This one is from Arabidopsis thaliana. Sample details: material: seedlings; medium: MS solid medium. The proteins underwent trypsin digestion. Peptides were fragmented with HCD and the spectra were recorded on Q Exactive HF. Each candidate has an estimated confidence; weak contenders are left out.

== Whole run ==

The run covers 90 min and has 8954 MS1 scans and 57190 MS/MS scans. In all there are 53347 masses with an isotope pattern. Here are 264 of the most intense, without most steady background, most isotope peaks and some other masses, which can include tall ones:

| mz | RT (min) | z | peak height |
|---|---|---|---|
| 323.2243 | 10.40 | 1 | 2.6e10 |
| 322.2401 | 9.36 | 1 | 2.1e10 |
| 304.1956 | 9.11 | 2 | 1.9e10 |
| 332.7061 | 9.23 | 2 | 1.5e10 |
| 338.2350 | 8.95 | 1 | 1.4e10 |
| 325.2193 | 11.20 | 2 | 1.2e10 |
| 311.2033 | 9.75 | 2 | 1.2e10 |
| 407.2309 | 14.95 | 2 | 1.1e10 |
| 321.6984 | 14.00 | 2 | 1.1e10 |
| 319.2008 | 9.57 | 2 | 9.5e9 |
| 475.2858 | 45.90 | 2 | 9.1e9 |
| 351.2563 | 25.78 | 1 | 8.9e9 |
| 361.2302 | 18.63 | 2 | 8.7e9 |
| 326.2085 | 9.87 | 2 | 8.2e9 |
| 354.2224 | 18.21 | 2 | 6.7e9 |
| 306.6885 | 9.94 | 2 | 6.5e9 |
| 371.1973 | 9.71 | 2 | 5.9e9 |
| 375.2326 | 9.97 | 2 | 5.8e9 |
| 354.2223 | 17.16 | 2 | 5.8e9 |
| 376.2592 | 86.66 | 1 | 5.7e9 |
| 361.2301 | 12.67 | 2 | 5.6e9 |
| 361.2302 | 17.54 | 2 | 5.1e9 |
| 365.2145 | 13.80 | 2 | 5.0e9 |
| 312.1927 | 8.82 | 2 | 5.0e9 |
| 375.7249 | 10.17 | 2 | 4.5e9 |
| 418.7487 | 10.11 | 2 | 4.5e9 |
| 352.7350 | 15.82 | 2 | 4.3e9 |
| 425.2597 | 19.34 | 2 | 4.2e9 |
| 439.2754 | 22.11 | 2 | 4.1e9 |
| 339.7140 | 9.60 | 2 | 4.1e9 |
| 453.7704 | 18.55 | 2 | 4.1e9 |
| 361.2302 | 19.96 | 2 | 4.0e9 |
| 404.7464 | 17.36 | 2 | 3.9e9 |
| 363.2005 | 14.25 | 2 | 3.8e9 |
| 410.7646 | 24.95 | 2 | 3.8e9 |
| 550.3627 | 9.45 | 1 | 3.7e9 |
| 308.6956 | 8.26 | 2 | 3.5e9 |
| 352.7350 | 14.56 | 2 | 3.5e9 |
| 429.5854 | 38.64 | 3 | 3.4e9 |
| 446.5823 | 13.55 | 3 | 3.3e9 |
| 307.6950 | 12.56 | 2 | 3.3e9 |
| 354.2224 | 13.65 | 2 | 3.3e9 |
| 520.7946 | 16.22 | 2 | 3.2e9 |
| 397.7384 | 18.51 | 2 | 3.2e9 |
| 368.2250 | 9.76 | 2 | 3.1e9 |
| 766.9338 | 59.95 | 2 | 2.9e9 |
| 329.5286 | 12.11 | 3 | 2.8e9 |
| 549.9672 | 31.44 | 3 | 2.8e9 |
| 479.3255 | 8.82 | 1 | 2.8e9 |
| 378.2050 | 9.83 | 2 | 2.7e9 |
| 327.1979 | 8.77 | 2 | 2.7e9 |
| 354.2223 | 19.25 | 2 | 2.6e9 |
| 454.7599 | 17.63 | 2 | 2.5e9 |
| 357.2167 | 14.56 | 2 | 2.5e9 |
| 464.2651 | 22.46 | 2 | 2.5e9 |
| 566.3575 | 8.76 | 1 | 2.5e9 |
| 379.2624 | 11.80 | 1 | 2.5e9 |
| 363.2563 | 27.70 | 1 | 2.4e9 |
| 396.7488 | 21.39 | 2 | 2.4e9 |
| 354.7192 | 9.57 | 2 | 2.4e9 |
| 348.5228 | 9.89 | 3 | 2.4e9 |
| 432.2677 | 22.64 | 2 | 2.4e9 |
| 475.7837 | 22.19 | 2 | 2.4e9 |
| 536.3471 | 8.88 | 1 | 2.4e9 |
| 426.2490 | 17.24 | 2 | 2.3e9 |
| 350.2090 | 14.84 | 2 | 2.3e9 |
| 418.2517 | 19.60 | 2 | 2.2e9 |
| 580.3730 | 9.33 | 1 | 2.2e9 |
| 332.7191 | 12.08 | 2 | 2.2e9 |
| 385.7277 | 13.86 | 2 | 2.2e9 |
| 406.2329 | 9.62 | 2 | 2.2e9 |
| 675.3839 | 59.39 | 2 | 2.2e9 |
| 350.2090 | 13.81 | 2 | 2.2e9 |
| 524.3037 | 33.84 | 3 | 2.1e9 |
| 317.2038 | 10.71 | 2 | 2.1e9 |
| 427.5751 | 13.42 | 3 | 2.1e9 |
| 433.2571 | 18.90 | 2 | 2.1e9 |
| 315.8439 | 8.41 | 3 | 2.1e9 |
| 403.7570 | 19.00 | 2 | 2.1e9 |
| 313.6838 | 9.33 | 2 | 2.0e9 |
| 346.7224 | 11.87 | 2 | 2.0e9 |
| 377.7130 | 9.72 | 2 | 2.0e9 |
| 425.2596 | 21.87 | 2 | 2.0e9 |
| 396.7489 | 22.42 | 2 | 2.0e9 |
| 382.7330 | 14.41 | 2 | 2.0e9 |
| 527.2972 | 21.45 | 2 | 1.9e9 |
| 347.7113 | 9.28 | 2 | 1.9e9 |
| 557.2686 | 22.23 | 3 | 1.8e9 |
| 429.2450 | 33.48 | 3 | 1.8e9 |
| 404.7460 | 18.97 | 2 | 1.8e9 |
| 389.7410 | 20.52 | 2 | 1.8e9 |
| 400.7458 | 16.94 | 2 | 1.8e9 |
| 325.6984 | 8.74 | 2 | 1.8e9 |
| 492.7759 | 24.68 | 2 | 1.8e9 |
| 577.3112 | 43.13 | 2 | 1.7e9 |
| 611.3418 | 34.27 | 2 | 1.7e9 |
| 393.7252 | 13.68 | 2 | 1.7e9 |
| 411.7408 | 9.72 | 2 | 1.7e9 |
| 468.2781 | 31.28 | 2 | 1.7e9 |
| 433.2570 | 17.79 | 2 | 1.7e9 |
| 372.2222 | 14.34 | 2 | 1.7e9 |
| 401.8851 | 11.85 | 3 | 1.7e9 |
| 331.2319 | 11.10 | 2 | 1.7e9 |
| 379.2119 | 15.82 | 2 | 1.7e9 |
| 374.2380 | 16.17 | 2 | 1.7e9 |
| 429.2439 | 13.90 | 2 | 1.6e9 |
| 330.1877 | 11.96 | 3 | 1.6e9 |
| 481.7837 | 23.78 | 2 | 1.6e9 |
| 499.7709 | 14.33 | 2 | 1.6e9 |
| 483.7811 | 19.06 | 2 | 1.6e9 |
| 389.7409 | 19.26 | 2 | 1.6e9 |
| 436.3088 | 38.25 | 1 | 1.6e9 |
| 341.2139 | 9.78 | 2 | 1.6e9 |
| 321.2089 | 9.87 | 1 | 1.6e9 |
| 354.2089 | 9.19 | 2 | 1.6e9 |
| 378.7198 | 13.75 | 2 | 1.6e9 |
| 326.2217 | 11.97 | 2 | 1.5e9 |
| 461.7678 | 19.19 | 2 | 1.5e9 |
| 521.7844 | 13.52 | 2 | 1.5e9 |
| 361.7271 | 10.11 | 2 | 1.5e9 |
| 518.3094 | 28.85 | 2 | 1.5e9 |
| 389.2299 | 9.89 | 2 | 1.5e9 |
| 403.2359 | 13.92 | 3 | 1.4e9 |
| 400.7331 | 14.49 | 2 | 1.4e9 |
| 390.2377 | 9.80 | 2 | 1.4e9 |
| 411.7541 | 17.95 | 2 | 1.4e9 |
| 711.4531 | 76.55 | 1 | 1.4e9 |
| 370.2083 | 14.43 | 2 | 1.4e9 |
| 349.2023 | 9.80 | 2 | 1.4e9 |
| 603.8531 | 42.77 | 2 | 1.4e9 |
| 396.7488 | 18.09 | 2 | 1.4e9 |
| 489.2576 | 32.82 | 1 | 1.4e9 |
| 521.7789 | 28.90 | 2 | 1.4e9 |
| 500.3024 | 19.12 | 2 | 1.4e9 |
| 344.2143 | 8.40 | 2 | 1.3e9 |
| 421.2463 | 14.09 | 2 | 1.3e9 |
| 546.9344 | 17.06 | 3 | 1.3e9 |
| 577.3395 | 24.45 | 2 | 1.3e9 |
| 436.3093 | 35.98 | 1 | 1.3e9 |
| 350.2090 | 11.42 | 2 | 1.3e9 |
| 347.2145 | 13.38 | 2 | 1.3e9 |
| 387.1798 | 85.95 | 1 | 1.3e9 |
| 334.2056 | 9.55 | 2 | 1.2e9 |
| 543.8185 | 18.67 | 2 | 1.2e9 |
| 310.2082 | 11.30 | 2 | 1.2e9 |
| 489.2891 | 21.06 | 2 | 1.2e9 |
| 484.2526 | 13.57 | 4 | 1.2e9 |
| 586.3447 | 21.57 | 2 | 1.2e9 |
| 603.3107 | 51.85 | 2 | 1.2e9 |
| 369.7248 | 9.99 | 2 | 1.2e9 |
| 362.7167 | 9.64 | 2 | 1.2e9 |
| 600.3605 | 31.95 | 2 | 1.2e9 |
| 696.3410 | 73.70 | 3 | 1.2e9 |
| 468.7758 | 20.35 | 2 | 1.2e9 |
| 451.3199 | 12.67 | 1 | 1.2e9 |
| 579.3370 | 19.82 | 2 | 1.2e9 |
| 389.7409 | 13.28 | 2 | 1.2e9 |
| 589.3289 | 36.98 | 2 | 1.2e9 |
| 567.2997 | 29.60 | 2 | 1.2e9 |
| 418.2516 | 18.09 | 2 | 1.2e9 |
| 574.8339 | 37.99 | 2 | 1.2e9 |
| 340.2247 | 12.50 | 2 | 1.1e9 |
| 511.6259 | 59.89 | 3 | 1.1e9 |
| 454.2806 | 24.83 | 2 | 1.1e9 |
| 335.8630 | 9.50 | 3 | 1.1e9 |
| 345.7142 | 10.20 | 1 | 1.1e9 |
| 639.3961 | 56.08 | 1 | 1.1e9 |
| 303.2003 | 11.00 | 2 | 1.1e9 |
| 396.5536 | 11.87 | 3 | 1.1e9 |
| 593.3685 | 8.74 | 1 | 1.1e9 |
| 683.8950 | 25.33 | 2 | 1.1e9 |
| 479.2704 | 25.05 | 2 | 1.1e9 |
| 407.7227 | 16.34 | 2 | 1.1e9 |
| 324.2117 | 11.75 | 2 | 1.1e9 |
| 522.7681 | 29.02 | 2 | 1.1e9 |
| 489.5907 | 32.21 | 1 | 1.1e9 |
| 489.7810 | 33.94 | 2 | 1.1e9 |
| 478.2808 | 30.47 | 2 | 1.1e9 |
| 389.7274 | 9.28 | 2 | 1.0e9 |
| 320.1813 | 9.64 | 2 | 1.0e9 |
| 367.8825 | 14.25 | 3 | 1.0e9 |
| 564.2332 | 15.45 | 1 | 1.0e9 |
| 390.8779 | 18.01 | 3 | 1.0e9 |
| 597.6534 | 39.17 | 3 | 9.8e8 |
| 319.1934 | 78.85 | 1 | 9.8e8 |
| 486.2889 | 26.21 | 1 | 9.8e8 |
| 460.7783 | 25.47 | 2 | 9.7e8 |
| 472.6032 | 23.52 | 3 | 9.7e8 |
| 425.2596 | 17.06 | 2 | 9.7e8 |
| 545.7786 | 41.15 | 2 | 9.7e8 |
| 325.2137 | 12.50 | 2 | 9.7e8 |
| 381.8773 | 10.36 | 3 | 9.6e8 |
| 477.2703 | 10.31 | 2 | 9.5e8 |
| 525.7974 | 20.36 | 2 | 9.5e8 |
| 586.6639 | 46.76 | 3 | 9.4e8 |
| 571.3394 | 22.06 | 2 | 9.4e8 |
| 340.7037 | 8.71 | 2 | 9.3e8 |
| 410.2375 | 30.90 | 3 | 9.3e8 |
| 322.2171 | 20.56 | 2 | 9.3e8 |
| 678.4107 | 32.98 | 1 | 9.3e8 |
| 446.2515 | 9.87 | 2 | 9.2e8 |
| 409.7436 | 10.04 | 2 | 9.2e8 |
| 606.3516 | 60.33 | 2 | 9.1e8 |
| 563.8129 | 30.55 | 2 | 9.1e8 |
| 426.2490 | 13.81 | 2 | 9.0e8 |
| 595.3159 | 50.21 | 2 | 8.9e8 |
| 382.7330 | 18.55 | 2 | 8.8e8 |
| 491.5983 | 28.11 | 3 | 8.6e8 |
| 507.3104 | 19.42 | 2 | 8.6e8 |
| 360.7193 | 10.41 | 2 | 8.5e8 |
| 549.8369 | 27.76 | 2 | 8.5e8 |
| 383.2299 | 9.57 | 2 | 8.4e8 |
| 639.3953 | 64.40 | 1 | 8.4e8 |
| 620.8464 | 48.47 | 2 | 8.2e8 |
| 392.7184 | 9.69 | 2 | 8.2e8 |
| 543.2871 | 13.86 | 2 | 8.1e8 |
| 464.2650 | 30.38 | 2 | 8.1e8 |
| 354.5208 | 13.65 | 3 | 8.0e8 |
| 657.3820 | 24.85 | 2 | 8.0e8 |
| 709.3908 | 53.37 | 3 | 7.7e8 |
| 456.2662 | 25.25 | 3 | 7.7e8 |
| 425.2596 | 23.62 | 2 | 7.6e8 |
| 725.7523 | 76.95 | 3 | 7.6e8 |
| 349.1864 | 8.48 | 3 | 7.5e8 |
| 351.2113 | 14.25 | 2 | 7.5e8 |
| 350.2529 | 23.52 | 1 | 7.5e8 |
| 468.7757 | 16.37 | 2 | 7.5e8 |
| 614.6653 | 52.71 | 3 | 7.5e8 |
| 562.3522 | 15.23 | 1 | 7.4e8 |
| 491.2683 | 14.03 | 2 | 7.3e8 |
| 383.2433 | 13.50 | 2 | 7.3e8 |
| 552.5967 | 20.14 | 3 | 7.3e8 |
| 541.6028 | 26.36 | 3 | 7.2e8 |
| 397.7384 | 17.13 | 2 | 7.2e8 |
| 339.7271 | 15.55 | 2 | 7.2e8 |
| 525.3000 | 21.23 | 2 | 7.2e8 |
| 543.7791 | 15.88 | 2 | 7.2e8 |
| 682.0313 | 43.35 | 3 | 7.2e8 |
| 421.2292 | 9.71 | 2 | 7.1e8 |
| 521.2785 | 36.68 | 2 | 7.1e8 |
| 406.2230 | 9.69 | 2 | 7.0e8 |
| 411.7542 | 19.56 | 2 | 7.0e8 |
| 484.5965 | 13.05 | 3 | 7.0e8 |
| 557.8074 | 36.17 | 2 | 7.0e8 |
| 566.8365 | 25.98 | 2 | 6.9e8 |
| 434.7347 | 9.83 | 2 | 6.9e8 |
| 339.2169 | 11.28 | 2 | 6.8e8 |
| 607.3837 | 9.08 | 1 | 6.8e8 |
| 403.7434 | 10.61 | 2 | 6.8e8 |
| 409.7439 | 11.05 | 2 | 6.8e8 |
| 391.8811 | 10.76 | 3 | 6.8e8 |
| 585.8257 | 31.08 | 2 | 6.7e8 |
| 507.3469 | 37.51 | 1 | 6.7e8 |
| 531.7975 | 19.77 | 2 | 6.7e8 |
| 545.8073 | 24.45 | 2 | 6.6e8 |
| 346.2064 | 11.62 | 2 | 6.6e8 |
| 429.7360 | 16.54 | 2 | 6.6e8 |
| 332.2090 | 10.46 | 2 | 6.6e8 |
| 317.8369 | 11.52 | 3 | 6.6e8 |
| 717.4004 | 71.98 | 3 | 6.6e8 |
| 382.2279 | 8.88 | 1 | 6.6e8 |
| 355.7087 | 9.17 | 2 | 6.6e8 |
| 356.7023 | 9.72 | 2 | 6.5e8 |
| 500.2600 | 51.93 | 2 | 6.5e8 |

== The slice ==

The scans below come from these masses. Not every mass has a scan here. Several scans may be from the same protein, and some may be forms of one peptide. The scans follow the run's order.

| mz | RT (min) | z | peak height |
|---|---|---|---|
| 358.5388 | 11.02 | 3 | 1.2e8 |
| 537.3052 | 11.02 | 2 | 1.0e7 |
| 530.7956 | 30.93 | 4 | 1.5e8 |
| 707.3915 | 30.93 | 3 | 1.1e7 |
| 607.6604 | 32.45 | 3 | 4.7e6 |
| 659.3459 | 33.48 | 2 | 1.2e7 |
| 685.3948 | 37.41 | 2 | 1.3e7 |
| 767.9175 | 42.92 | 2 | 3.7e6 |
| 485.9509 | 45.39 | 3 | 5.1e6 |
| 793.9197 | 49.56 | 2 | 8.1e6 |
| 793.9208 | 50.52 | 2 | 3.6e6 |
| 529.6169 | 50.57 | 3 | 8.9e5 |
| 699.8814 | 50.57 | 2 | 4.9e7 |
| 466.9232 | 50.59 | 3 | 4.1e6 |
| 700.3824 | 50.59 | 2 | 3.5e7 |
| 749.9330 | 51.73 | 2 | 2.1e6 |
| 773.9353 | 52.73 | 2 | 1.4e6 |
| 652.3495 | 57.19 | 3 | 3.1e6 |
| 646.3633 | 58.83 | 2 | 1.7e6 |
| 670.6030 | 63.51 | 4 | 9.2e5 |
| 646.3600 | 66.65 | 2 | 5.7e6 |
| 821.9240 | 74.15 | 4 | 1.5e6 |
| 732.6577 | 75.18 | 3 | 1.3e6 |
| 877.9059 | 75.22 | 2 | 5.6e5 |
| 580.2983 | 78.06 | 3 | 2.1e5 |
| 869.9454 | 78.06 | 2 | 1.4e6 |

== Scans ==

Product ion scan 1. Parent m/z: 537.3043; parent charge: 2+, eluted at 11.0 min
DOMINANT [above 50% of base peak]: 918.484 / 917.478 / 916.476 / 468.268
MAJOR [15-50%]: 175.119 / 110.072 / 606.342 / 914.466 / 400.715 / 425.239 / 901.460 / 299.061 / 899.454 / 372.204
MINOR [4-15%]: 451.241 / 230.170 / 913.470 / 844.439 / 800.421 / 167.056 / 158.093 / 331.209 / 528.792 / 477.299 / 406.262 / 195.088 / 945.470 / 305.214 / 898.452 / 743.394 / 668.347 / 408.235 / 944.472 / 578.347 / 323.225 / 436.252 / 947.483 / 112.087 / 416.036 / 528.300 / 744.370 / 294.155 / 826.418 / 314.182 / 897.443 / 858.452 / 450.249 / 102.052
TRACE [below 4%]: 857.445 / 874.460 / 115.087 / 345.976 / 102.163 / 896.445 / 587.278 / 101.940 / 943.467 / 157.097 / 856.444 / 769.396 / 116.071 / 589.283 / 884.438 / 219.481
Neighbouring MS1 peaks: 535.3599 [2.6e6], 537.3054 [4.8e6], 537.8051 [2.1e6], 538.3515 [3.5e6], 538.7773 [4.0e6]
Ion assignments:
- 175.119: y1
- 331.209: y3
- 468.268: y4
- 668.347: y6
- 406.262: b1
- 477.299: b2
- 606.342: b3
- 743.394: b4
- 372.204: b4²⁺
- 800.421: b5
- 400.715: b5²⁺
- 450.249: b6²⁺
- 158.093: y1-NH3
- 314.182: y3-NH3
- 451.241: y4-NH3
- 578.347: a3
- 528.300: parent-H2O²⁺
- 528.792: parent-NH3²⁺
- 294.155: internal-HGV
- 110.072: imm H
- 112.087: imm R-NH3
- 305.214: cleaved tag
Putative peptide: (tmtpro)-TAEHGVR
Match confidence: very high

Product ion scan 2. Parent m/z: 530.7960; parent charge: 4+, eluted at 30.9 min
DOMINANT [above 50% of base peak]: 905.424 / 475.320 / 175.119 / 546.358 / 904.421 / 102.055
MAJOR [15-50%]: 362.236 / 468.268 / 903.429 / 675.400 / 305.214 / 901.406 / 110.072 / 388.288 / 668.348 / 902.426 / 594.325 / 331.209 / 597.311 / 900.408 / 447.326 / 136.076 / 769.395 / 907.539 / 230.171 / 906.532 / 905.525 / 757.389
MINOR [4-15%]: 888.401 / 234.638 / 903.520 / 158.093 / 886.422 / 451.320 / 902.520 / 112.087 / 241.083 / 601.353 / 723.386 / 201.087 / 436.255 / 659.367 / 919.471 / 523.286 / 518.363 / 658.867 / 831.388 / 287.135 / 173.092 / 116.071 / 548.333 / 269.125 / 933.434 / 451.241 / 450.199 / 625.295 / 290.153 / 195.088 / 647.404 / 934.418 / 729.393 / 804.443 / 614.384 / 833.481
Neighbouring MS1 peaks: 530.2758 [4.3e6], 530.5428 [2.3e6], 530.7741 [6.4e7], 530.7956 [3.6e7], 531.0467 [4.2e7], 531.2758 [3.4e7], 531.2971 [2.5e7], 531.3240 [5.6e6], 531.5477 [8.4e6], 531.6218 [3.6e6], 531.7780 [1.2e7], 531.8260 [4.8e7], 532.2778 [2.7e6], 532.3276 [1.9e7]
Compared with scan 1, the neutral mass is about 1046.56 Da heavier. The peaks in common include that scan's y1, y3, y4 and y6.
Ion assignments:
- 175.119: y1
- 331.209: y3
- 468.268: y4
- 234.638: y4²⁺
- 597.311: y5
- 668.348: y6
- 769.395: y7
- 601.353: y8²⁺
- 658.867: y9²⁺
- 723.386: y10²⁺
- 362.236: b1
- 475.320: b2
- 546.358: b3
- 675.400: b4
- 804.443: b5
- 919.471: b6
- 158.093: y1-NH3
- 451.241: y4-NH3
- 290.153: y5-H2O²⁺
- 447.326: a2
- 518.363: a3
- 647.404: a4
- 173.092: internal-TA
- 195.088: internal-HG
- 201.087: internal-AE
- 548.333: internal-DK(tmtpro)
- 102.055: imm E
- 110.072: imm H
- 112.087: imm R-NH3
- 305.214: cleaved tag
- 659.367: y9²⁺ isotope
Putative peptide: (tmtpro)-GLAEEDK(tmtpro)TAEHGVR
Match confidence: very high

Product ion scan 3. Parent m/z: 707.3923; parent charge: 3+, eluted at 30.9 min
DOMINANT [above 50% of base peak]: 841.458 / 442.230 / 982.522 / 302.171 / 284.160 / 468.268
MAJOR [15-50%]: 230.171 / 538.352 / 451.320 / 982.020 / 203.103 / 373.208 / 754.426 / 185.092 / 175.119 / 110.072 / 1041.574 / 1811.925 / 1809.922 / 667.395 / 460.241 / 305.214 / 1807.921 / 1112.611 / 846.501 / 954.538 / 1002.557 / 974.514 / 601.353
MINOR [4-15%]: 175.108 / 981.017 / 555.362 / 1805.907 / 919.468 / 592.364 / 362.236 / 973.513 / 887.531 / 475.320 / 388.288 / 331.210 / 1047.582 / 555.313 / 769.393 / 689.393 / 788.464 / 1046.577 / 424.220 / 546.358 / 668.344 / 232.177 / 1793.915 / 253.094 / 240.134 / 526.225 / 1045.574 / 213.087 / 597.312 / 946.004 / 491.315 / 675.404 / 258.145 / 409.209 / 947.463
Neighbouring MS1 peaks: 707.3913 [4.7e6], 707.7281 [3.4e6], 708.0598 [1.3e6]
Same neutral mass as scan 2, at another charge and at about the same time. Shared peaks include that scan's b6, y1, y3, y4, y5, y6, y7 and y8²⁺.
Ion assignments:
- 175.119: y1
- 331.210: y3
- 468.268: y4
- 597.312: y5
- 668.344: y6
- 769.393: y7
- 601.353: y8²⁺
- 362.236: b1
- 475.320: b2
- 546.358: b3
- 675.404: b4
- 919.468: b6
- 110.072: imm H
- 305.214: cleaved tag
Putative peptide: (tmtpro)-GLAEEDK(tmtpro)TAEHGVR
Match confidence: very high

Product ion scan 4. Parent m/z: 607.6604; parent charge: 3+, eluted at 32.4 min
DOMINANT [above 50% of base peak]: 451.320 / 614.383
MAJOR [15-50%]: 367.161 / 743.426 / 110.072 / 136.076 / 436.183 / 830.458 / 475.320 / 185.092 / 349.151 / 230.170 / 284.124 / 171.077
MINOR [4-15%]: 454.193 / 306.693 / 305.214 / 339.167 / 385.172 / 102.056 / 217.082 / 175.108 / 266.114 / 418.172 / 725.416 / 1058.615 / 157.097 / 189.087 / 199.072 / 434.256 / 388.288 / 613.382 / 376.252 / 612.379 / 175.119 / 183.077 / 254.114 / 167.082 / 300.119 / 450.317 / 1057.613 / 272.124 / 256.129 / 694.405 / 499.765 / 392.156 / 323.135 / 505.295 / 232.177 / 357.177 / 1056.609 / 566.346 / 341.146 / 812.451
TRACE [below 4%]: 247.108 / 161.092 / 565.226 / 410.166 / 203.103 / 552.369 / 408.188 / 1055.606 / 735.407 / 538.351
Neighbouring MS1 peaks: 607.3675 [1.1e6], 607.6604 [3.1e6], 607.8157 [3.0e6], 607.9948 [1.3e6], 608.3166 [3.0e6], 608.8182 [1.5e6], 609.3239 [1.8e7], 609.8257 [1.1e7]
Ion assignments:
- 451.320: y1
- 566.346: y2
- 694.405: y4
- 376.252: b1
- 475.320: b2
- 612.379: b3
- 306.693: b3²⁺
- 499.765: b7²⁺
- 272.124: internal-VGD
- 102.056: imm E
- 110.072: imm H
- 305.214: cleaved tag
Putative peptide: (tmtpro)-AVHVGDDEGADK(tmtpro)
Match confidence: very high

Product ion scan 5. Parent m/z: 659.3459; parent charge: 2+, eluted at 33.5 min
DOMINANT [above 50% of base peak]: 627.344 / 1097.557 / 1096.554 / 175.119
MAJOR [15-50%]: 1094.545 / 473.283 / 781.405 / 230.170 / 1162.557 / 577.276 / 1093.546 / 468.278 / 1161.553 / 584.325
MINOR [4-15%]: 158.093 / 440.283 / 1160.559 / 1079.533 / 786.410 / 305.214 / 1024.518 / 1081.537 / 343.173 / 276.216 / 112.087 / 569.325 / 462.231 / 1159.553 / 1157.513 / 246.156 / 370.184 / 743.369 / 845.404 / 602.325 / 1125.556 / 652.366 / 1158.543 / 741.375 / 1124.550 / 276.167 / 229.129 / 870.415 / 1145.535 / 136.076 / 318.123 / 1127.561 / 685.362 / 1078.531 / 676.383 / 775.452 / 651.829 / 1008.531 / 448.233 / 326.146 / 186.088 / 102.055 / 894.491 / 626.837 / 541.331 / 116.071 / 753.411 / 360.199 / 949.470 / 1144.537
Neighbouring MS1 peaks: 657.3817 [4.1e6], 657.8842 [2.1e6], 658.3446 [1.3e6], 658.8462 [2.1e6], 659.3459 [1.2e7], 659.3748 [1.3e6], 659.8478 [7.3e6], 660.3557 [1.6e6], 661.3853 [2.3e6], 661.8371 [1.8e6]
Ion assignments:
- 175.119: y1
- 246.156: y2
- 360.199: y3
- 473.283: y4
- 602.325: y5
- 468.278: b1
- 569.325: b2
- 845.404: b4
- 158.093: y1-NH3
- 229.129: y2-NH3
- 343.173: y3-NH3
- 685.362: y6-CH4SO
- 786.410: y7-CH4SO
- 652.366: b3-CH4SO
- 781.405: b4-CH4SO
- 894.491: b5-CH4SO
- 1008.531: b6-CH4SO
- 1125.556: b7-H2O
- 440.283: a1
- 541.331: a2
- 627.344: parent-CH4SO²⁺
- 102.055: imm E
- 112.087: imm R-NH3
- 136.076: imm Y
- 305.214: cleaved tag
Putative peptide: (tmtpro)-YTM(ox)EINAR
Match confidence: very high
Likely also present: (tmtpro)-YTGDEIC(cam)R (2+, m/z 659.32): y3 448.233, y4 577.276, b4 741.375, b5 870.415

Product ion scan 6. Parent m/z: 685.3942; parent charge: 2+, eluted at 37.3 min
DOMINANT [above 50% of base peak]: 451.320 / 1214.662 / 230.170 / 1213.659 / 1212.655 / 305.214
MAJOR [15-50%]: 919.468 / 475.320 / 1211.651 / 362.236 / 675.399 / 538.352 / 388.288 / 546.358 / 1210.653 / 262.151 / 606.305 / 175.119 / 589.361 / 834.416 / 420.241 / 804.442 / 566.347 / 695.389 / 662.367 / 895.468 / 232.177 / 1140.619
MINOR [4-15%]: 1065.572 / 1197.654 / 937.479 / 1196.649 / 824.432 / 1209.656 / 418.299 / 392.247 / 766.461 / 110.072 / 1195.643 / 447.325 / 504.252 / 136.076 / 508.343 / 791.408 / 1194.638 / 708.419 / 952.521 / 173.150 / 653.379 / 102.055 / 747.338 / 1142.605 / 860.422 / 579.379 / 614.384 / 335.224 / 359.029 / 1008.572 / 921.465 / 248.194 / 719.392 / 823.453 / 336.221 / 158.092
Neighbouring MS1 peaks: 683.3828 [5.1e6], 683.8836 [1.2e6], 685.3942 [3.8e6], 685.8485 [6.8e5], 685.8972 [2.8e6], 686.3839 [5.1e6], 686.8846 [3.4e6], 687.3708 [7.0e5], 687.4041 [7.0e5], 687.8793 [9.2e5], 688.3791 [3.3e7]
Relative to scan 2, this peptide measures about 750.38 Da lighter. Recurring here: that scan's b1, b2, b3, b4, b5 and b6.
Ion assignments:
- 451.320: y1
- 566.347: y2
- 695.389: y3
- 824.432: y4
- 895.468: y5
- 362.236: b1
- 475.320: b2
- 546.358: b3
- 675.399: b4
- 804.442: b5
- 919.468: b6
- 447.325: a2
- 102.055: imm E
- 305.214: cleaved tag
Putative peptide: (tmtpro)-GLAEEDK(tmtpro)
Match confidence: very high
Likely also present: (tmtpro)-DADLDSK(tmtpro) (2+, m/z 686.38): y2 538.352, b3 606.305, y3 653.379, b4 719.392, y4 766.461, b5 834.416, y6 952.521

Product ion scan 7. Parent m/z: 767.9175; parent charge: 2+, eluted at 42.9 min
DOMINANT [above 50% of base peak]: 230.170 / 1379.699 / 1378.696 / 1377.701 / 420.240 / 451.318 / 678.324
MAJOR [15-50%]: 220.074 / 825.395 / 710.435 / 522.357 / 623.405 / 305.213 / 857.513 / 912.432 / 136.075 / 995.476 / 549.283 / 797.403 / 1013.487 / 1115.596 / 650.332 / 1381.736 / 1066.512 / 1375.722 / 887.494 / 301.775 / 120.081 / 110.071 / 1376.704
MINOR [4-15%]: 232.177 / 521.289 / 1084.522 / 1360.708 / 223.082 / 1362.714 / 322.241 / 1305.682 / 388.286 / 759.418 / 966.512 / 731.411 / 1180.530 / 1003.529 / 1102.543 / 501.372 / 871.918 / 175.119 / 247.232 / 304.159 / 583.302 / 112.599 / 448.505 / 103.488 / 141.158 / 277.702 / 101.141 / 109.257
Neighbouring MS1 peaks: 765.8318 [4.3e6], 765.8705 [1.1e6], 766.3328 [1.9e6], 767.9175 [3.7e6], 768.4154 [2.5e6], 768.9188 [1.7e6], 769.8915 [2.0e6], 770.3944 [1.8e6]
Ion assignments:
- 451.318: y1
- 522.357: y2
- 623.405: y3
- 710.435: y4
- 857.513: y5
- 1115.596: y7
- 420.240: b1
- 549.283: b2
- 678.324: b3
- 825.395: b4
- 912.432: b5
- 1013.487: b6
- 1084.522: b7
- 995.476: b6-H2O
- 1066.512: b7-H2O
- 521.289: a2
- 650.332: a3
- 797.403: a4
- 120.081: imm F
- 305.213: cleaved tag
Putative peptide: (tmtpro)-DEEFSTAK(tmtpro)
Match confidence: very high

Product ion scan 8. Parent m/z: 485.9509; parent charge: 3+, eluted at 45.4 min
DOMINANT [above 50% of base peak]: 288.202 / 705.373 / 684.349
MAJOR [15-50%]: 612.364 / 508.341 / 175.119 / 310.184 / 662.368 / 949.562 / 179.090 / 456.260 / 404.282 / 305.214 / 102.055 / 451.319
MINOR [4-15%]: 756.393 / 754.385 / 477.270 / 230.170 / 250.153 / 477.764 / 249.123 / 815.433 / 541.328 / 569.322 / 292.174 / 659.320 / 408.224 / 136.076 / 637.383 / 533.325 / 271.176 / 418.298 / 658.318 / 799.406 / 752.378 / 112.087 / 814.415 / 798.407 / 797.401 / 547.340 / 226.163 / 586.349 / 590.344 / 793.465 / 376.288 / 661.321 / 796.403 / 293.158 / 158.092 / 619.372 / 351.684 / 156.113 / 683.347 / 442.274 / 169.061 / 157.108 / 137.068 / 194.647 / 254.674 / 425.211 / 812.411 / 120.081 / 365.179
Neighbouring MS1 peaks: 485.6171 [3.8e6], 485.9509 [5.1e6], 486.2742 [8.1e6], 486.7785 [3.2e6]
Ion assignments:
- 451.319: y1
- 226.163: y1²⁺
- 508.341: y2
- 254.674: y2²⁺
- 637.383: y3
- 404.282: b1
- 533.325: b2
- 590.344: b3
- 705.373: b4
- 619.372: y3-H2O
- 376.288: a1
- 102.055: imm E
- 305.214: cleaved tag
Putative peptide: (tmtpro)-VEGDIEGK(tmtpro) isolated at M+1
Match confidence: very high

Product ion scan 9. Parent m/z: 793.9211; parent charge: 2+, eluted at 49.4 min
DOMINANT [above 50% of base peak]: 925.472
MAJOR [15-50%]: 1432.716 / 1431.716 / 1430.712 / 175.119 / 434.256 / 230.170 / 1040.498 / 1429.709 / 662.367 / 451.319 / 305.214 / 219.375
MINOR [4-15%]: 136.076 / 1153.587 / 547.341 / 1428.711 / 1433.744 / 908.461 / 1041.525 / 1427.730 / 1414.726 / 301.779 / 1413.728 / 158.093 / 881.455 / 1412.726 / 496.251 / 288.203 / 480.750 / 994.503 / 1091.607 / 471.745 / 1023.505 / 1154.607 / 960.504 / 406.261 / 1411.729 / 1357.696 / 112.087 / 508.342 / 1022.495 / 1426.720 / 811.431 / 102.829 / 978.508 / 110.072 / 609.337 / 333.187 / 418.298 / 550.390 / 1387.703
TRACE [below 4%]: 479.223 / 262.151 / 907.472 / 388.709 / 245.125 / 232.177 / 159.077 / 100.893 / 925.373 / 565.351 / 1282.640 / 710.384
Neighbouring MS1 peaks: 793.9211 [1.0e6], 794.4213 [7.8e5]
Ion assignments:
- 175.119: y1
- 262.151: y2
- 333.187: y3
- 496.251: y4
- 609.337: y5
- 710.384: y6
- 811.431: y7
- 925.472: y8
- 1040.498: y9
- 1153.587: y10
- 434.256: b1
- 547.341: b2
- 662.367: b3
- 978.508: b6
- 1412.726: b10
- 158.093: y1-NH3
- 245.125: y2-NH3
- 479.223: y4-NH3
- 907.472: y8-H2O
- 1022.495: y9-H2O
- 960.504: b6-H2O
- 406.261: a1
- 159.077: internal-AS
- 112.087: imm R-NH3
- 136.076: imm Y
- 305.214: cleaved tag
- 1023.505: y9-H2O isotope
- 1413.728: b10 isotope
- 1414.726: b10 2nd isotope
Putative peptide: (tmtpro)-ELDNTTLYASR
Match confidence: very high

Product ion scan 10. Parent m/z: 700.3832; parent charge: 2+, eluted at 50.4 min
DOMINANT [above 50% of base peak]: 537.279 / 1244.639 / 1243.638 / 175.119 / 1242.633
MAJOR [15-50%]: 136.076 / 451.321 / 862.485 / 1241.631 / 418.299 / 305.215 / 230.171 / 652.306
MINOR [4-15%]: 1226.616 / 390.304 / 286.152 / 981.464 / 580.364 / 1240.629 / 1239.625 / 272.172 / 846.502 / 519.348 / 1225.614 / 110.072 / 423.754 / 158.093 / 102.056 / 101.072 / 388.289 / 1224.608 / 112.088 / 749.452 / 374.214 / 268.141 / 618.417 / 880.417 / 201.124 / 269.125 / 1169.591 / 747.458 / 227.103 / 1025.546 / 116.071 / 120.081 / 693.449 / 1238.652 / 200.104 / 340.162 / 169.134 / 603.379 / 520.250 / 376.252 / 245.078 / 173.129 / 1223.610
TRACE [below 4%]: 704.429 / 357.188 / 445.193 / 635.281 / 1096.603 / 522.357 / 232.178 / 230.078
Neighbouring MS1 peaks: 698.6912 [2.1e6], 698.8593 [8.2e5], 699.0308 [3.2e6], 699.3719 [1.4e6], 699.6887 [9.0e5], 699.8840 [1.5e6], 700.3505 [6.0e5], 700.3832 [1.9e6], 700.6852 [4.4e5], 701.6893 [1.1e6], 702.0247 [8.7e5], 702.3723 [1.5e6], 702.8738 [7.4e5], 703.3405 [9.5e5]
Ion assignments:
- 175.119: y1
- 374.214: y3
- 537.279: y4
- 652.306: y5
- 880.417: y7
- 981.464: y8
- 418.299: b1
- 519.348: b2
- 618.417: b3
- 747.458: b4
- 862.485: b5
- 1025.546: b6
- 158.093: y1-NH3
- 286.152: y2-NH3
- 357.188: y3-NH3
- 520.250: y4-NH3
- 635.281: y5-NH3
- 390.304: a1
- 173.129: internal-TV-CO
- 200.104: internal-AQ
- 201.124: internal-TV
- 245.078: internal-ED
- 445.193: internal-TVED
- 101.072: imm Q
- 102.056: imm E
- 112.088: imm R-NH3
- 136.076: imm Y
- 305.215: cleaved tag
Putative peptide: (tmtpro)-ITVEDYAQR isolated at M+1
Match confidence: very high

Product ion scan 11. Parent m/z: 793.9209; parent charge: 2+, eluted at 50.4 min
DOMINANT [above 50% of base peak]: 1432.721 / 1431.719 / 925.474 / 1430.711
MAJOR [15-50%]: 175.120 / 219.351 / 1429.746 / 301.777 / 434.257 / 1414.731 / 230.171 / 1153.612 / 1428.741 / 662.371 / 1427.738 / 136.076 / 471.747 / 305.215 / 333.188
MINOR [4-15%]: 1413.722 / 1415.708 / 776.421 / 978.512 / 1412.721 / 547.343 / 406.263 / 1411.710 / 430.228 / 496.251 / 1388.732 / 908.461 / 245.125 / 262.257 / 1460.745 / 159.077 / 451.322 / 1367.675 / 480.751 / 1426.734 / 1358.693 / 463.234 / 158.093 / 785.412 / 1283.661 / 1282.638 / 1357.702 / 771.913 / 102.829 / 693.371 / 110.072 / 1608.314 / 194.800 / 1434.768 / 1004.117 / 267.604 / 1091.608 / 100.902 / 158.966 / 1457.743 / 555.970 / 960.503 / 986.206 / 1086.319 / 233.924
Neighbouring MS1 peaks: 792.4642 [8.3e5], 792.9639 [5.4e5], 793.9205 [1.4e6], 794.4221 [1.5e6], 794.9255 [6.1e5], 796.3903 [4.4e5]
The same precursor as scan 9. Shared peaks include scan 9's b2, b3, b6, b10, y1, y3, y4 and y8.
Ion assignments:
- 175.120: y1
- 333.188: y3
- 496.251: y4
- 925.474: y8
- 463.234: y8²⁺
- 434.257: b1
- 547.343: b2
- 662.371: b3
- 776.421: b4
- 978.512: b6
- 1091.608: b7
- 1412.721: b10
- 158.093: y1-NH3
- 245.125: y2-NH3
- 908.461: y8-NH3
- 960.503: b6-H2O
- 406.263: a1
- 785.412: parent-NH3²⁺
- 430.228: internal-NTTL
- 136.076: imm Y
- 305.215: cleaved tag
- 1413.722: b10 isotope
- 1414.731: b10 2nd isotope
Putative peptide: (tmtpro)-ELDNTTLYASR
Match confidence: very high

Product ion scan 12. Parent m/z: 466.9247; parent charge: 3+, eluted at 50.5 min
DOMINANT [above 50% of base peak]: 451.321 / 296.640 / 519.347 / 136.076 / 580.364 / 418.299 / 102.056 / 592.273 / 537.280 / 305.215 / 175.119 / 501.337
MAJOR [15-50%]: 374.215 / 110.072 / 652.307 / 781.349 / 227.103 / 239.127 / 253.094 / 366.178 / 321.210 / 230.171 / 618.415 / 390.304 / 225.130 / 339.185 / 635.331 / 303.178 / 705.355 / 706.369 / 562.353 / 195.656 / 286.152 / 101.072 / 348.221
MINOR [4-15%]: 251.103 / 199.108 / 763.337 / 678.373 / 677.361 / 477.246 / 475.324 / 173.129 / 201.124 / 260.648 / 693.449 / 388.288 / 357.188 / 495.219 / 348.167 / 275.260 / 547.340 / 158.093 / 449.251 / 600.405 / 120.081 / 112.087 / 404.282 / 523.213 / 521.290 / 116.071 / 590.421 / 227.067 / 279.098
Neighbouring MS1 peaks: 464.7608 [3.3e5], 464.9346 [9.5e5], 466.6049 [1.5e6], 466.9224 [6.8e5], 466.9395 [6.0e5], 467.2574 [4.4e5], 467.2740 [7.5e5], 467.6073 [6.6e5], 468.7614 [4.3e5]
Ion assignments:
- 175.119: y1
- 303.178: y2
- 374.215: y3
- 537.280: y4
- 652.307: y5
- 781.349: y6
- 418.299: b1
- 519.347: b2
- 618.415: b3
- 158.093: y1-NH3
- 286.152: y2-NH3
- 357.188: y3-NH3
- 763.337: y6-H2O
- 501.337: b2-H2O
- 600.405: b3-H2O
- 390.304: a1
- 590.421: a3
- 101.072: imm Q
- 102.056: imm E
- 112.087: imm R-NH3
- 136.076: imm Y
- 305.215: cleaved tag
Putative peptide: (tmtpro)-ITVEDYAQR
Match confidence: very high

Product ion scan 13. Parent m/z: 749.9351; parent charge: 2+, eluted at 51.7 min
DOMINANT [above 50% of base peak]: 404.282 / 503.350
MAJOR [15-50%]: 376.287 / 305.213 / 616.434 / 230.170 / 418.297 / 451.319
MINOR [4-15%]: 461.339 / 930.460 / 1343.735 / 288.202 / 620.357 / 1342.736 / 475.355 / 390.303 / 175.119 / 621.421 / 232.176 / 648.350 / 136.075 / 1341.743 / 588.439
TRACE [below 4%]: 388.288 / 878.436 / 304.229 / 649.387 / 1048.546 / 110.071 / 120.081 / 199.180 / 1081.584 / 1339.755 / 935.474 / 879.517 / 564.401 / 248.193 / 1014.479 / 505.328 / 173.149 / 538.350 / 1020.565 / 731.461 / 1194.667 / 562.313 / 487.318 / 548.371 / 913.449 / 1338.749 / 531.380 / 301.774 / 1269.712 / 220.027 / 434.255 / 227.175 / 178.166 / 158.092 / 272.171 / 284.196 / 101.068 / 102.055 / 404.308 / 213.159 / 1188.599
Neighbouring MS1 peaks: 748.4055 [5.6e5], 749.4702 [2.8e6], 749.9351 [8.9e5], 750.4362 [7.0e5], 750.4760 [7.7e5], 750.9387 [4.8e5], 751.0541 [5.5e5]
Ion assignments:
- 451.319: y1
- 564.401: y2
- 621.421: y3
- 879.517: y5
- 1081.584: y7
- 418.297: b1
- 505.328: b2
- 620.357: b3
- 878.436: b5
- 935.474: b6
- 1048.546: b7
- 487.318: b2-H2O
- 390.303: a1
- 102.055: imm E
- 305.213: cleaved tag
Putative peptide: (tmtpro)-LSDEEGLK(tmtpro)
Match confidence: very high

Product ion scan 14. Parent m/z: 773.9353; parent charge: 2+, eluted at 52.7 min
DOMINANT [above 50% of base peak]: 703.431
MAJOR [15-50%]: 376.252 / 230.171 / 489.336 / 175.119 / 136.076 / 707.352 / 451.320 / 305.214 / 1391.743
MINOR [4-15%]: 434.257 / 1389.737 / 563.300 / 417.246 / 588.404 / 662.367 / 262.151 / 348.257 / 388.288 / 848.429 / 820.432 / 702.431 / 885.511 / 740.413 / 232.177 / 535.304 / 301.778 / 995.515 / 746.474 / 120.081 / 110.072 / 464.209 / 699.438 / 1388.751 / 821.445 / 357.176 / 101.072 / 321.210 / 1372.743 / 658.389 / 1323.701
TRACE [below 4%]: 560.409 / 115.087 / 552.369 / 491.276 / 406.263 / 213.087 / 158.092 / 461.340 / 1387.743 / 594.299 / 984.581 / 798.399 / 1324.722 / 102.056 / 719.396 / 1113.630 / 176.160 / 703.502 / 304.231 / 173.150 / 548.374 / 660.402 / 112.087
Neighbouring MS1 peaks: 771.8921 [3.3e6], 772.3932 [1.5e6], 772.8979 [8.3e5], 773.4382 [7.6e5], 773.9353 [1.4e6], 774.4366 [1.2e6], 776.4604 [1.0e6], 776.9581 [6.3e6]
Ion assignments:
- 451.320: y1
- 552.369: y2
- 699.438: y3
- 885.511: y5
- 984.581: y6
- 1113.630: y7
- 434.257: b1
- 563.300: b2
- 662.367: b3
- 719.396: b4
- 848.429: b5
- 995.515: b6
- 406.263: a1
- 535.304: a2
- 102.056: imm E
- 120.081: imm F
- 305.214: cleaved tag
Putative peptide: (tmtpro)-EEVGEFTK(tmtpro)
Match confidence: very high

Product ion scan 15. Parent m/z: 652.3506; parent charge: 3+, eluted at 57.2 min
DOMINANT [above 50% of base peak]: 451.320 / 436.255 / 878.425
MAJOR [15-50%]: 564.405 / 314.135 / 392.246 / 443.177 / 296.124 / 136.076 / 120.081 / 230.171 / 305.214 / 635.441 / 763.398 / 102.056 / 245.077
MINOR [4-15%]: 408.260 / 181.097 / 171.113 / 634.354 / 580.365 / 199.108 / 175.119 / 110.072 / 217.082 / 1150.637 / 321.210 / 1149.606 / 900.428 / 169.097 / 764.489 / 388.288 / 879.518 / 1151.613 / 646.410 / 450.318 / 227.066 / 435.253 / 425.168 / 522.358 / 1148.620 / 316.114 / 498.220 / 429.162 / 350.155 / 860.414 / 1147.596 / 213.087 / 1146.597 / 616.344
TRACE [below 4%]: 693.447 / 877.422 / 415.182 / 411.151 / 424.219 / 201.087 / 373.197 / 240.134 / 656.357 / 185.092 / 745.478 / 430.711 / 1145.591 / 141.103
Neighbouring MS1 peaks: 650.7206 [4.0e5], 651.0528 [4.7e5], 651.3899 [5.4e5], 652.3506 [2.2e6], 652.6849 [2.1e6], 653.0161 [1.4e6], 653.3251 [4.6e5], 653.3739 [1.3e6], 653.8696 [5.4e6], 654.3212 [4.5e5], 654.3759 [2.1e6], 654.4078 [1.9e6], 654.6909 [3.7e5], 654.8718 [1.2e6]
Ion assignments:
- 451.320: y1
- 564.405: y2
- 635.441: y3
- 764.489: y4
- 879.518: y5
- 436.255: b1
- 634.354: b3
- 763.398: b4
- 878.425: b5
- 616.344: b3-H2O
- 860.414: b5-H2O
- 408.260: a1
- 171.113: internal-PT-CO
- 181.097: internal-PT-H2O
- 185.092: internal-DP-CO
- 199.108: internal-PT
- 201.087: internal-EA
- 213.087: internal-DP
- 217.082: internal-TD
- 227.066: internal-ED-H2O
- 245.077: internal-ED
- 296.124: internal-DPT-H2O
- 314.135: internal-DPT
- 316.114: internal-DEA
- 429.162: internal-DPTD
- 443.177: internal-PTED
- 102.056: imm E
- 305.214: cleaved tag
Putative peptide: (tmtpro)-MPTEDPTDEALK(tmtpro)
Match confidence: very high

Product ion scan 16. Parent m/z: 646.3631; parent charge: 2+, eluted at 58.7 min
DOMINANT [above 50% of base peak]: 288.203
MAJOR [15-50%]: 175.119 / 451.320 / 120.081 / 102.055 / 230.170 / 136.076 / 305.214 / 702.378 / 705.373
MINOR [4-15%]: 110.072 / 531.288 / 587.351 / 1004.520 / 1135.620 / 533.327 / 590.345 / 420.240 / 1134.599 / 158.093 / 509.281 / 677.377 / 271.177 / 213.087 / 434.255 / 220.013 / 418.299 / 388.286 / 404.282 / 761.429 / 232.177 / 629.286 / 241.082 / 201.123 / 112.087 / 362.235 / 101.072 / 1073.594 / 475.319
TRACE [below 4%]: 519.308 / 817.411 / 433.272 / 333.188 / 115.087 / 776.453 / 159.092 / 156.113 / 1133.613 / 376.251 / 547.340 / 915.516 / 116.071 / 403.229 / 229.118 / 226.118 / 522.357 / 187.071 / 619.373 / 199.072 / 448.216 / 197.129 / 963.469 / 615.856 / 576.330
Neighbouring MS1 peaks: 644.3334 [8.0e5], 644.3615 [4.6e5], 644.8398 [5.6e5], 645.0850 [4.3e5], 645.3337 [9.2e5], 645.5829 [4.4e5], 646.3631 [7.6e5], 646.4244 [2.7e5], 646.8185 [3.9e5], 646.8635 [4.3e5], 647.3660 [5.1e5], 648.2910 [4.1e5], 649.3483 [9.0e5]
Ion assignments:
- 175.119: y1
- 288.203: y2
- 403.229: y3
- 587.351: y5
- 702.378: y6
- 817.411: y7
- 362.235: b1
- 475.319: b2
- 590.345: b3
- 705.373: b4
- 1004.520: b7
- 158.093: y1-NH3
- 271.177: y2-NH3
- 677.377: a4
- 187.071: internal-AD
- 201.123: internal-LD-CO
- 229.118: internal-LD
- 112.087: imm R-NH3
- 305.214: cleaved tag
Putative peptide: (tmtpro)-GLDDIADIR
Match confidence: very high

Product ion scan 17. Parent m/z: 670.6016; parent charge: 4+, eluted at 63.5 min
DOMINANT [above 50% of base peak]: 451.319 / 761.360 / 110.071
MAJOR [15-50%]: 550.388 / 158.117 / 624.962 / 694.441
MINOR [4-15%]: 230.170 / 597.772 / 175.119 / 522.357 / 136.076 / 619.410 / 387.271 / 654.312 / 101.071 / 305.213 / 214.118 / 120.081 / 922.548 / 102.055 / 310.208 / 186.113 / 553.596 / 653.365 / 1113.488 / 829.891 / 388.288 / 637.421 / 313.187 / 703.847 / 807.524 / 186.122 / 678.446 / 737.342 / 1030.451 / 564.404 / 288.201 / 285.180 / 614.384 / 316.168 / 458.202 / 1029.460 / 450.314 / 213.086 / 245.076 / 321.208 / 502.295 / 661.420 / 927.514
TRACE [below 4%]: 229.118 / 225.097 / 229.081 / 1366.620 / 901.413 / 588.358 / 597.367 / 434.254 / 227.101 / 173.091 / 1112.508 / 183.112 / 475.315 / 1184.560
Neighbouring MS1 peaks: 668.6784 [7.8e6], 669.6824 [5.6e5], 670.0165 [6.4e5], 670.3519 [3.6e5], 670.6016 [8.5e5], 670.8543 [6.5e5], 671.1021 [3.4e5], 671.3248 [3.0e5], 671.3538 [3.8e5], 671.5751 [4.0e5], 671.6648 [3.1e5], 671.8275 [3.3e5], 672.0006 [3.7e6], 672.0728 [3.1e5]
Ion assignments:
- 451.319: y1
- 550.388: y2
- 637.421: y3
- 694.441: y4
- 807.524: y5
- 922.548: y6
- 434.254: b1
- 597.772: b7²⁺
- 654.312: b8²⁺
- 703.847: b9²⁺
- 761.360: b10²⁺
- 829.891: b11²⁺
- 553.596: b11³⁺
- 624.962: b13³⁺
- 619.410: y3-H2O
- 310.208: y3-H2O²⁺
- 229.118: internal-DL
- 102.055: imm E
- 110.071: imm H
- 305.213: cleaved tag
Putative peptide: (tmtpro)-EC(cam)VRDDDLVDHVDLGSVK(tmtpro)
Match confidence: very high

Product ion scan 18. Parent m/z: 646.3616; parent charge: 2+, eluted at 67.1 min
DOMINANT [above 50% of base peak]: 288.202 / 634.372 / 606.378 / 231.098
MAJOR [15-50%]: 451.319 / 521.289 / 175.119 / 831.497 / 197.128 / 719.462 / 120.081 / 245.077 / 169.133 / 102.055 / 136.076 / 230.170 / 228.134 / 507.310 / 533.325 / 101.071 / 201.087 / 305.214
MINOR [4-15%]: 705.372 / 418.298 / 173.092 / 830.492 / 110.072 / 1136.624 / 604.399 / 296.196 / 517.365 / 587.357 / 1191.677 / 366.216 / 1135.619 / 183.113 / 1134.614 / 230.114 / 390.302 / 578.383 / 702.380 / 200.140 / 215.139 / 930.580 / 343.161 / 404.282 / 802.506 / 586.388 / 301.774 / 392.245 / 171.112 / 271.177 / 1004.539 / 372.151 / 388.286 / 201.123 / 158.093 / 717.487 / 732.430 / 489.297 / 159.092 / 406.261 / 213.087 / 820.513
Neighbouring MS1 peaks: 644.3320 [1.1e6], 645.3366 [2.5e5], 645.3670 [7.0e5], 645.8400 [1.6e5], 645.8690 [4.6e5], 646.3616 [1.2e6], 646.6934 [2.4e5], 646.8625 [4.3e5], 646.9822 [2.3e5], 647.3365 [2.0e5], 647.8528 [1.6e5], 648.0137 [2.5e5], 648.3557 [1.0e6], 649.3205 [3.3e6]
The same precursor as scan 16, but 8 min later. Recurring here: that scan's b4, b7, y1, y2, y5 and y6.
Ion assignments:
- 175.119: y1
- 288.202: y2
- 587.357: y5
- 702.380: y6
- 705.372: b4
- 1004.539: b7
- 158.093: y1-NH3
- 271.177: y2-NH3
- 305.214: cleaved tag
Putative peptide: (tmtpro)-GLDDIADIR
Match confidence: high

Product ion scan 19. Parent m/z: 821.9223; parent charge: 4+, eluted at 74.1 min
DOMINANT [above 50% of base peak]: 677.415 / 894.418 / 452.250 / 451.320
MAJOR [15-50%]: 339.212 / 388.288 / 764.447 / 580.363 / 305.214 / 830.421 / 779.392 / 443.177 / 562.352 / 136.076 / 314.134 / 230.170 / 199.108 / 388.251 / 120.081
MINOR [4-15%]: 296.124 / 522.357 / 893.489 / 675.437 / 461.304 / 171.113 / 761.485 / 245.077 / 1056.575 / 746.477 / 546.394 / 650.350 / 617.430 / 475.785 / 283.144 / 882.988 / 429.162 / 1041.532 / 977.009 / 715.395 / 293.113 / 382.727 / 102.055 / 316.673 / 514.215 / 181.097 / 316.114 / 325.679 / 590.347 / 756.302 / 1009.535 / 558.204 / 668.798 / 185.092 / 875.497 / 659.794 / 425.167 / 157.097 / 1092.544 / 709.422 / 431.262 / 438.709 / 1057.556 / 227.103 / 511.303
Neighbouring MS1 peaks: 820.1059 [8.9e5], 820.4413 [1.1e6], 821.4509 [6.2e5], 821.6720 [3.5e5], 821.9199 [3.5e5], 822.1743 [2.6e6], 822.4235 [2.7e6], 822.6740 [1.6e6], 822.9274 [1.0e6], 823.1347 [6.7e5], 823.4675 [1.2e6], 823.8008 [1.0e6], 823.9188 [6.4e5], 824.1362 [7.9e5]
Ion assignments:
- 451.320: y1
- 580.363: y2
- 677.415: y3
- 339.212: y3²⁺
- 764.447: y4
- 382.727: y4²⁺
- 893.489: y5
- 882.988: y9²⁺
- 452.250: b1
- 650.350: b3
- 779.392: b4
- 894.418: b5
- 977.009: b12²⁺
- 1041.532: b13²⁺
- 562.352: y2-H2O
- 715.395: b4-CH4SO
- 830.421: b5-CH4SO
- 157.097: internal-SP-CO
- 171.113: internal-PT-CO
- 181.097: internal-PT-H2O
- 185.092: internal-SP
- 199.108: internal-PT
- 227.103: internal-PE
- 245.077: internal-ED
- 293.113: internal-YE
- 296.124: internal-DPT-H2O
- 314.134: internal-DPT
- 316.114: internal-DEA
- 429.162: internal-DPTD
- 443.177: internal-PTED
- 514.215: internal-PTDEA
- 546.394: internal-LK(tmtpro)
- 617.430: internal-ALK(tmtpro)
- 675.437: internal-LK(tmtpro)E
- 709.422: internal-K(tmtpro)EF
- 746.477: internal-EALK(tmtpro)
- 102.055: imm E
- 120.081: imm F
- 136.076: imm Y
- 305.214: cleaved tag
Putative peptide: (tmtpro)-M(ox)PTEDPTDEALK(tmtpro)EFYESPEK(tmtpro)
Match confidence: very high

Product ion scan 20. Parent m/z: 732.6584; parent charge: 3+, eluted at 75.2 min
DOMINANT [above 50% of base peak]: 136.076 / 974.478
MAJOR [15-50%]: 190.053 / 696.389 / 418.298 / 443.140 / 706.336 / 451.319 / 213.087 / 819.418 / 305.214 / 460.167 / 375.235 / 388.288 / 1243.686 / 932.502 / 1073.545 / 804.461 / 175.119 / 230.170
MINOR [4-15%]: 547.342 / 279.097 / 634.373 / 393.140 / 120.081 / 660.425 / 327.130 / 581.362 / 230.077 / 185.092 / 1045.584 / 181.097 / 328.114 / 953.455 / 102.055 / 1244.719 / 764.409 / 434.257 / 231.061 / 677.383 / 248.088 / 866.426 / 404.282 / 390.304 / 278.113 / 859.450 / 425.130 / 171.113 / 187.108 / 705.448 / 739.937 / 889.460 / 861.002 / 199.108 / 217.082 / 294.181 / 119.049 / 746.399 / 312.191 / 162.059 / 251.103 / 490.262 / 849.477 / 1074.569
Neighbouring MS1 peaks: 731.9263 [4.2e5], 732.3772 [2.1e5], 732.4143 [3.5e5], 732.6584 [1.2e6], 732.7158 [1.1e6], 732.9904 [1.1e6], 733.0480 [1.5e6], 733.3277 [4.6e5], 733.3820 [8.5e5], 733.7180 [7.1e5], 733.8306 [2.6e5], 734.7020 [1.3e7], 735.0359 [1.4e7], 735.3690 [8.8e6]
Ion assignments:
- 248.088: y2
- 460.167: y4
- 418.298: b1
- 581.362: b2
- 696.389: b3
- 859.450: b4
- 974.478: b5
- 1073.545: b6
- 230.077: y2-H2O
- 231.061: y2-NH3
- 443.140: y4-NH3
- 390.304: a1
- 327.130: internal-PDN
- 328.114: internal-DPD
- 393.140: internal-YND
- 136.076: imm Y
- 305.214: cleaved tag
Putative peptide: (tmtpro)-IYDYDVYNDVGDPDND
Match confidence: very high

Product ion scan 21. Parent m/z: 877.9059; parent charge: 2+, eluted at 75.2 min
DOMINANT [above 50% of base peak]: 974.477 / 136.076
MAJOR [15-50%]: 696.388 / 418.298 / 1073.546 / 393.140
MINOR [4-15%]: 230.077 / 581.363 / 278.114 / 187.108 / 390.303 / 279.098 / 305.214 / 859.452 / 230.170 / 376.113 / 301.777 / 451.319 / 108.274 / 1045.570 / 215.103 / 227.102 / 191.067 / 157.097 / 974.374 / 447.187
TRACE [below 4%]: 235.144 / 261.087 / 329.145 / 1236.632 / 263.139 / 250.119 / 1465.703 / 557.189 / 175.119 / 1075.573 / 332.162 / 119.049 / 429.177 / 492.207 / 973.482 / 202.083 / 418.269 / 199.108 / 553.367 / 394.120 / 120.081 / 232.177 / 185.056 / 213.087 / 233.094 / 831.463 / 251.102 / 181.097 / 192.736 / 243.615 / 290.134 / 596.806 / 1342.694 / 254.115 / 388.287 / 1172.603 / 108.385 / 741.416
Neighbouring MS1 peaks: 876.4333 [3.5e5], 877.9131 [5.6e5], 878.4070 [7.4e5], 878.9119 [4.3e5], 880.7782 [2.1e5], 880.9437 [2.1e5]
Compared with scan 20, the neutral mass is about 441.16 Da lighter. The peaks in common include that scan's b1, b2, b3, b4, b5 and b6.
Ion assignments:
- 191.067: y2
- 290.134: y3
- 418.298: b1
- 581.363: b2
- 696.388: b3
- 859.452: b4
- 974.477: b5
- 1073.546: b6
- 390.303: a1
- 553.367: a2
- 157.097: internal-VG
- 187.108: internal-DV-CO
- 202.083: internal-ND-CO
- 215.103: internal-DV
- 230.077: internal-ND
- 235.144: internal-VY-CO
- 250.119: internal-YN-CO
- 251.102: internal-YD-CO
- 263.139: internal-VY
- 278.114: internal-YN
- 279.098: internal-YD
- 329.145: internal-NDV
- 393.140: internal-YND
- 492.207: internal-DVYN
- 557.189: internal-YDYD
- 136.076: imm Y
- 305.214: cleaved tag
Putative peptide: (tmtpro)-IYDYDVYNDVGD
Match confidence: very high

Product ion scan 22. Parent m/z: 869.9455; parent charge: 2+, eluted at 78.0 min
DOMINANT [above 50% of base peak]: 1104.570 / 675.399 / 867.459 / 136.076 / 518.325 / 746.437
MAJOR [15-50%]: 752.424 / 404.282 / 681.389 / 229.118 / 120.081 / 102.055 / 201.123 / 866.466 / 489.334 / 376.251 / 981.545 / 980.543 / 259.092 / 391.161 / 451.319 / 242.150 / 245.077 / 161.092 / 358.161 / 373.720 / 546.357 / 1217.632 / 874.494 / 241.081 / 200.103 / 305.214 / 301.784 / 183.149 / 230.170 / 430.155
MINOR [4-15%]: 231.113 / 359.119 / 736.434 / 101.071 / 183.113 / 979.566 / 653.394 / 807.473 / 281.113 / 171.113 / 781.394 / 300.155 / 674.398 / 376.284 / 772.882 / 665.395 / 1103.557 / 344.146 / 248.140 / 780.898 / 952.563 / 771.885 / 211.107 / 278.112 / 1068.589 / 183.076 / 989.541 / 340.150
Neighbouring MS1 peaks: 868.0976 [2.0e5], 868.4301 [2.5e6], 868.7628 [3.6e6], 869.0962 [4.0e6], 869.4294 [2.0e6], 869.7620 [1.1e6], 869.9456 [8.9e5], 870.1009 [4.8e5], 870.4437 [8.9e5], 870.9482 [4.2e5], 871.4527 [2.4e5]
Ion assignments:
- 281.113: y2
- 376.251: b1
- 489.334: b2
- 546.357: b3
- 675.399: b4
- 746.437: b5
- 874.494: b6
- 1217.632: b9
- 391.161: y3-H2O
- 300.155: internal-LGE
- 344.146: internal-DDI
- 359.119: internal-QDD
- 430.155: internal-AQDD
- 101.071: imm Q
- 102.055: imm E
- 120.081: imm F
- 305.214: cleaved tag
Putative peptide: (tmtpro)-ALGEAQDDILQFD
Match confidence: very high

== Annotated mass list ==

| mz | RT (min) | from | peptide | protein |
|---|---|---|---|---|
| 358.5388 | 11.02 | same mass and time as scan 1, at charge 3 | (tmtpro)-TAEHGVR | LOX2 |
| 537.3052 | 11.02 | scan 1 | (tmtpro)-TAEHGVR | LOX2 |
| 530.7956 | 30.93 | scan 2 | (tmtpro)-GLAEEDK(tmtpro)TAEHGVR | LOX2 |
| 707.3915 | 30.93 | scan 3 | (tmtpro)-GLAEEDK(tmtpro)TAEHGVR | LOX2 |
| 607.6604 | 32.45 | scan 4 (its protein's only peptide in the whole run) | (tmtpro)-AVHVGDDEGADK(tmtpro) | hypothetical protein (A0A7G2DWR3) (rests on one peptide) |
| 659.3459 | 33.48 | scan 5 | (tmtpro)-YTM(ox)EINAR | LOX2 |
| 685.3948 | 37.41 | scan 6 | (tmtpro)-GLAEEDK(tmtpro) | LOX2 |
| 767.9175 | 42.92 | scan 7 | (tmtpro)-DEEFSTAK(tmtpro) | LOX2 |
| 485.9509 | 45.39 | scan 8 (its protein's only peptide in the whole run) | (tmtpro)-VEGDIEGK(tmtpro) isolated at M+1 | ACX1.2 (rests on one peptide) |
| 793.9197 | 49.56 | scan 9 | (tmtpro)-ELDNTTLYASR | LOX2 (or a close relative) |
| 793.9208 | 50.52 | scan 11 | (tmtpro)-ELDNTTLYASR | LOX2 (or a close relative) |
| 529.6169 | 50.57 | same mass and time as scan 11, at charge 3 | (tmtpro)-ELDNTTLYASR | LOX2 (or a close relative) |
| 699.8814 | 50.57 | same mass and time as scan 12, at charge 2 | (tmtpro)-ITVEDYAQR | LOX2 |
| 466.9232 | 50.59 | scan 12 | (tmtpro)-ITVEDYAQR | LOX2 |
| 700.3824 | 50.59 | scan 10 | (tmtpro)-ITVEDYAQR isolated at M+1 | LOX2 |
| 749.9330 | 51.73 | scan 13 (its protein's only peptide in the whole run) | (tmtpro)-LSDEEGLK(tmtpro) | ACX1.2 (rests on one peptide) |
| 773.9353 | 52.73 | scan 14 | (tmtpro)-EEVGEFTK(tmtpro) | LOX2 |
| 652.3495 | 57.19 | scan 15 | (tmtpro)-MPTEDPTDEALK(tmtpro) | LOX2 |
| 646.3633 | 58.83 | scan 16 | (tmtpro)-GLDDIADIR | LOX2 |
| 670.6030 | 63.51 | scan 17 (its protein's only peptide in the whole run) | (tmtpro)-EC(cam)VRDDDLVDHVDLGSVK(tmtpro) | RNA polymerase subunit (Q8LD68) (rests on one peptide) |
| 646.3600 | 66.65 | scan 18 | (tmtpro)-GLDDIADIR | LOX2 |
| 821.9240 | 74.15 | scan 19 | (tmtpro)-M(ox)PTEDPTDEALK(tmtpro)EFYESPEK(tmtpro) | LOX2 |
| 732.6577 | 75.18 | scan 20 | (tmtpro)-IYDYDVYNDVGDPDND | LOX2 |
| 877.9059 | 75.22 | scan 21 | (tmtpro)-IYDYDVYNDVGD | LOX2 |
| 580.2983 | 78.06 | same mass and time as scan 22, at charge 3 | (tmtpro)-ALGEAQDDILQFD | LOX2 |
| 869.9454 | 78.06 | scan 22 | (tmtpro)-ALGEAQDDILQFD | LOX2 |

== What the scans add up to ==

- Scans 1, 2, 3, 5, 6, 7, 9, 10, 11, 12, 14, 15, 16, 18, 19, 20, 21 and 22: 14 peptides of Lipoxygenase 2, chloroplastic (LOX2, P38418). These scans cover residues 94-102, 119-127, 229-236, 240-255, 300-307, 370-382, 479-489, 589-596, 645-658 and 771-790 of its 896 residues. 1 of the peptides could also come from a close relative.
- Scans 8 and 13: 2 peptides of Putative peroxisomal acyl-coenzyme A oxidase 1.2 (ACX1.2, Q9ZQP2). These scans cover residues 81-88 and 539-546 of its 664 residues.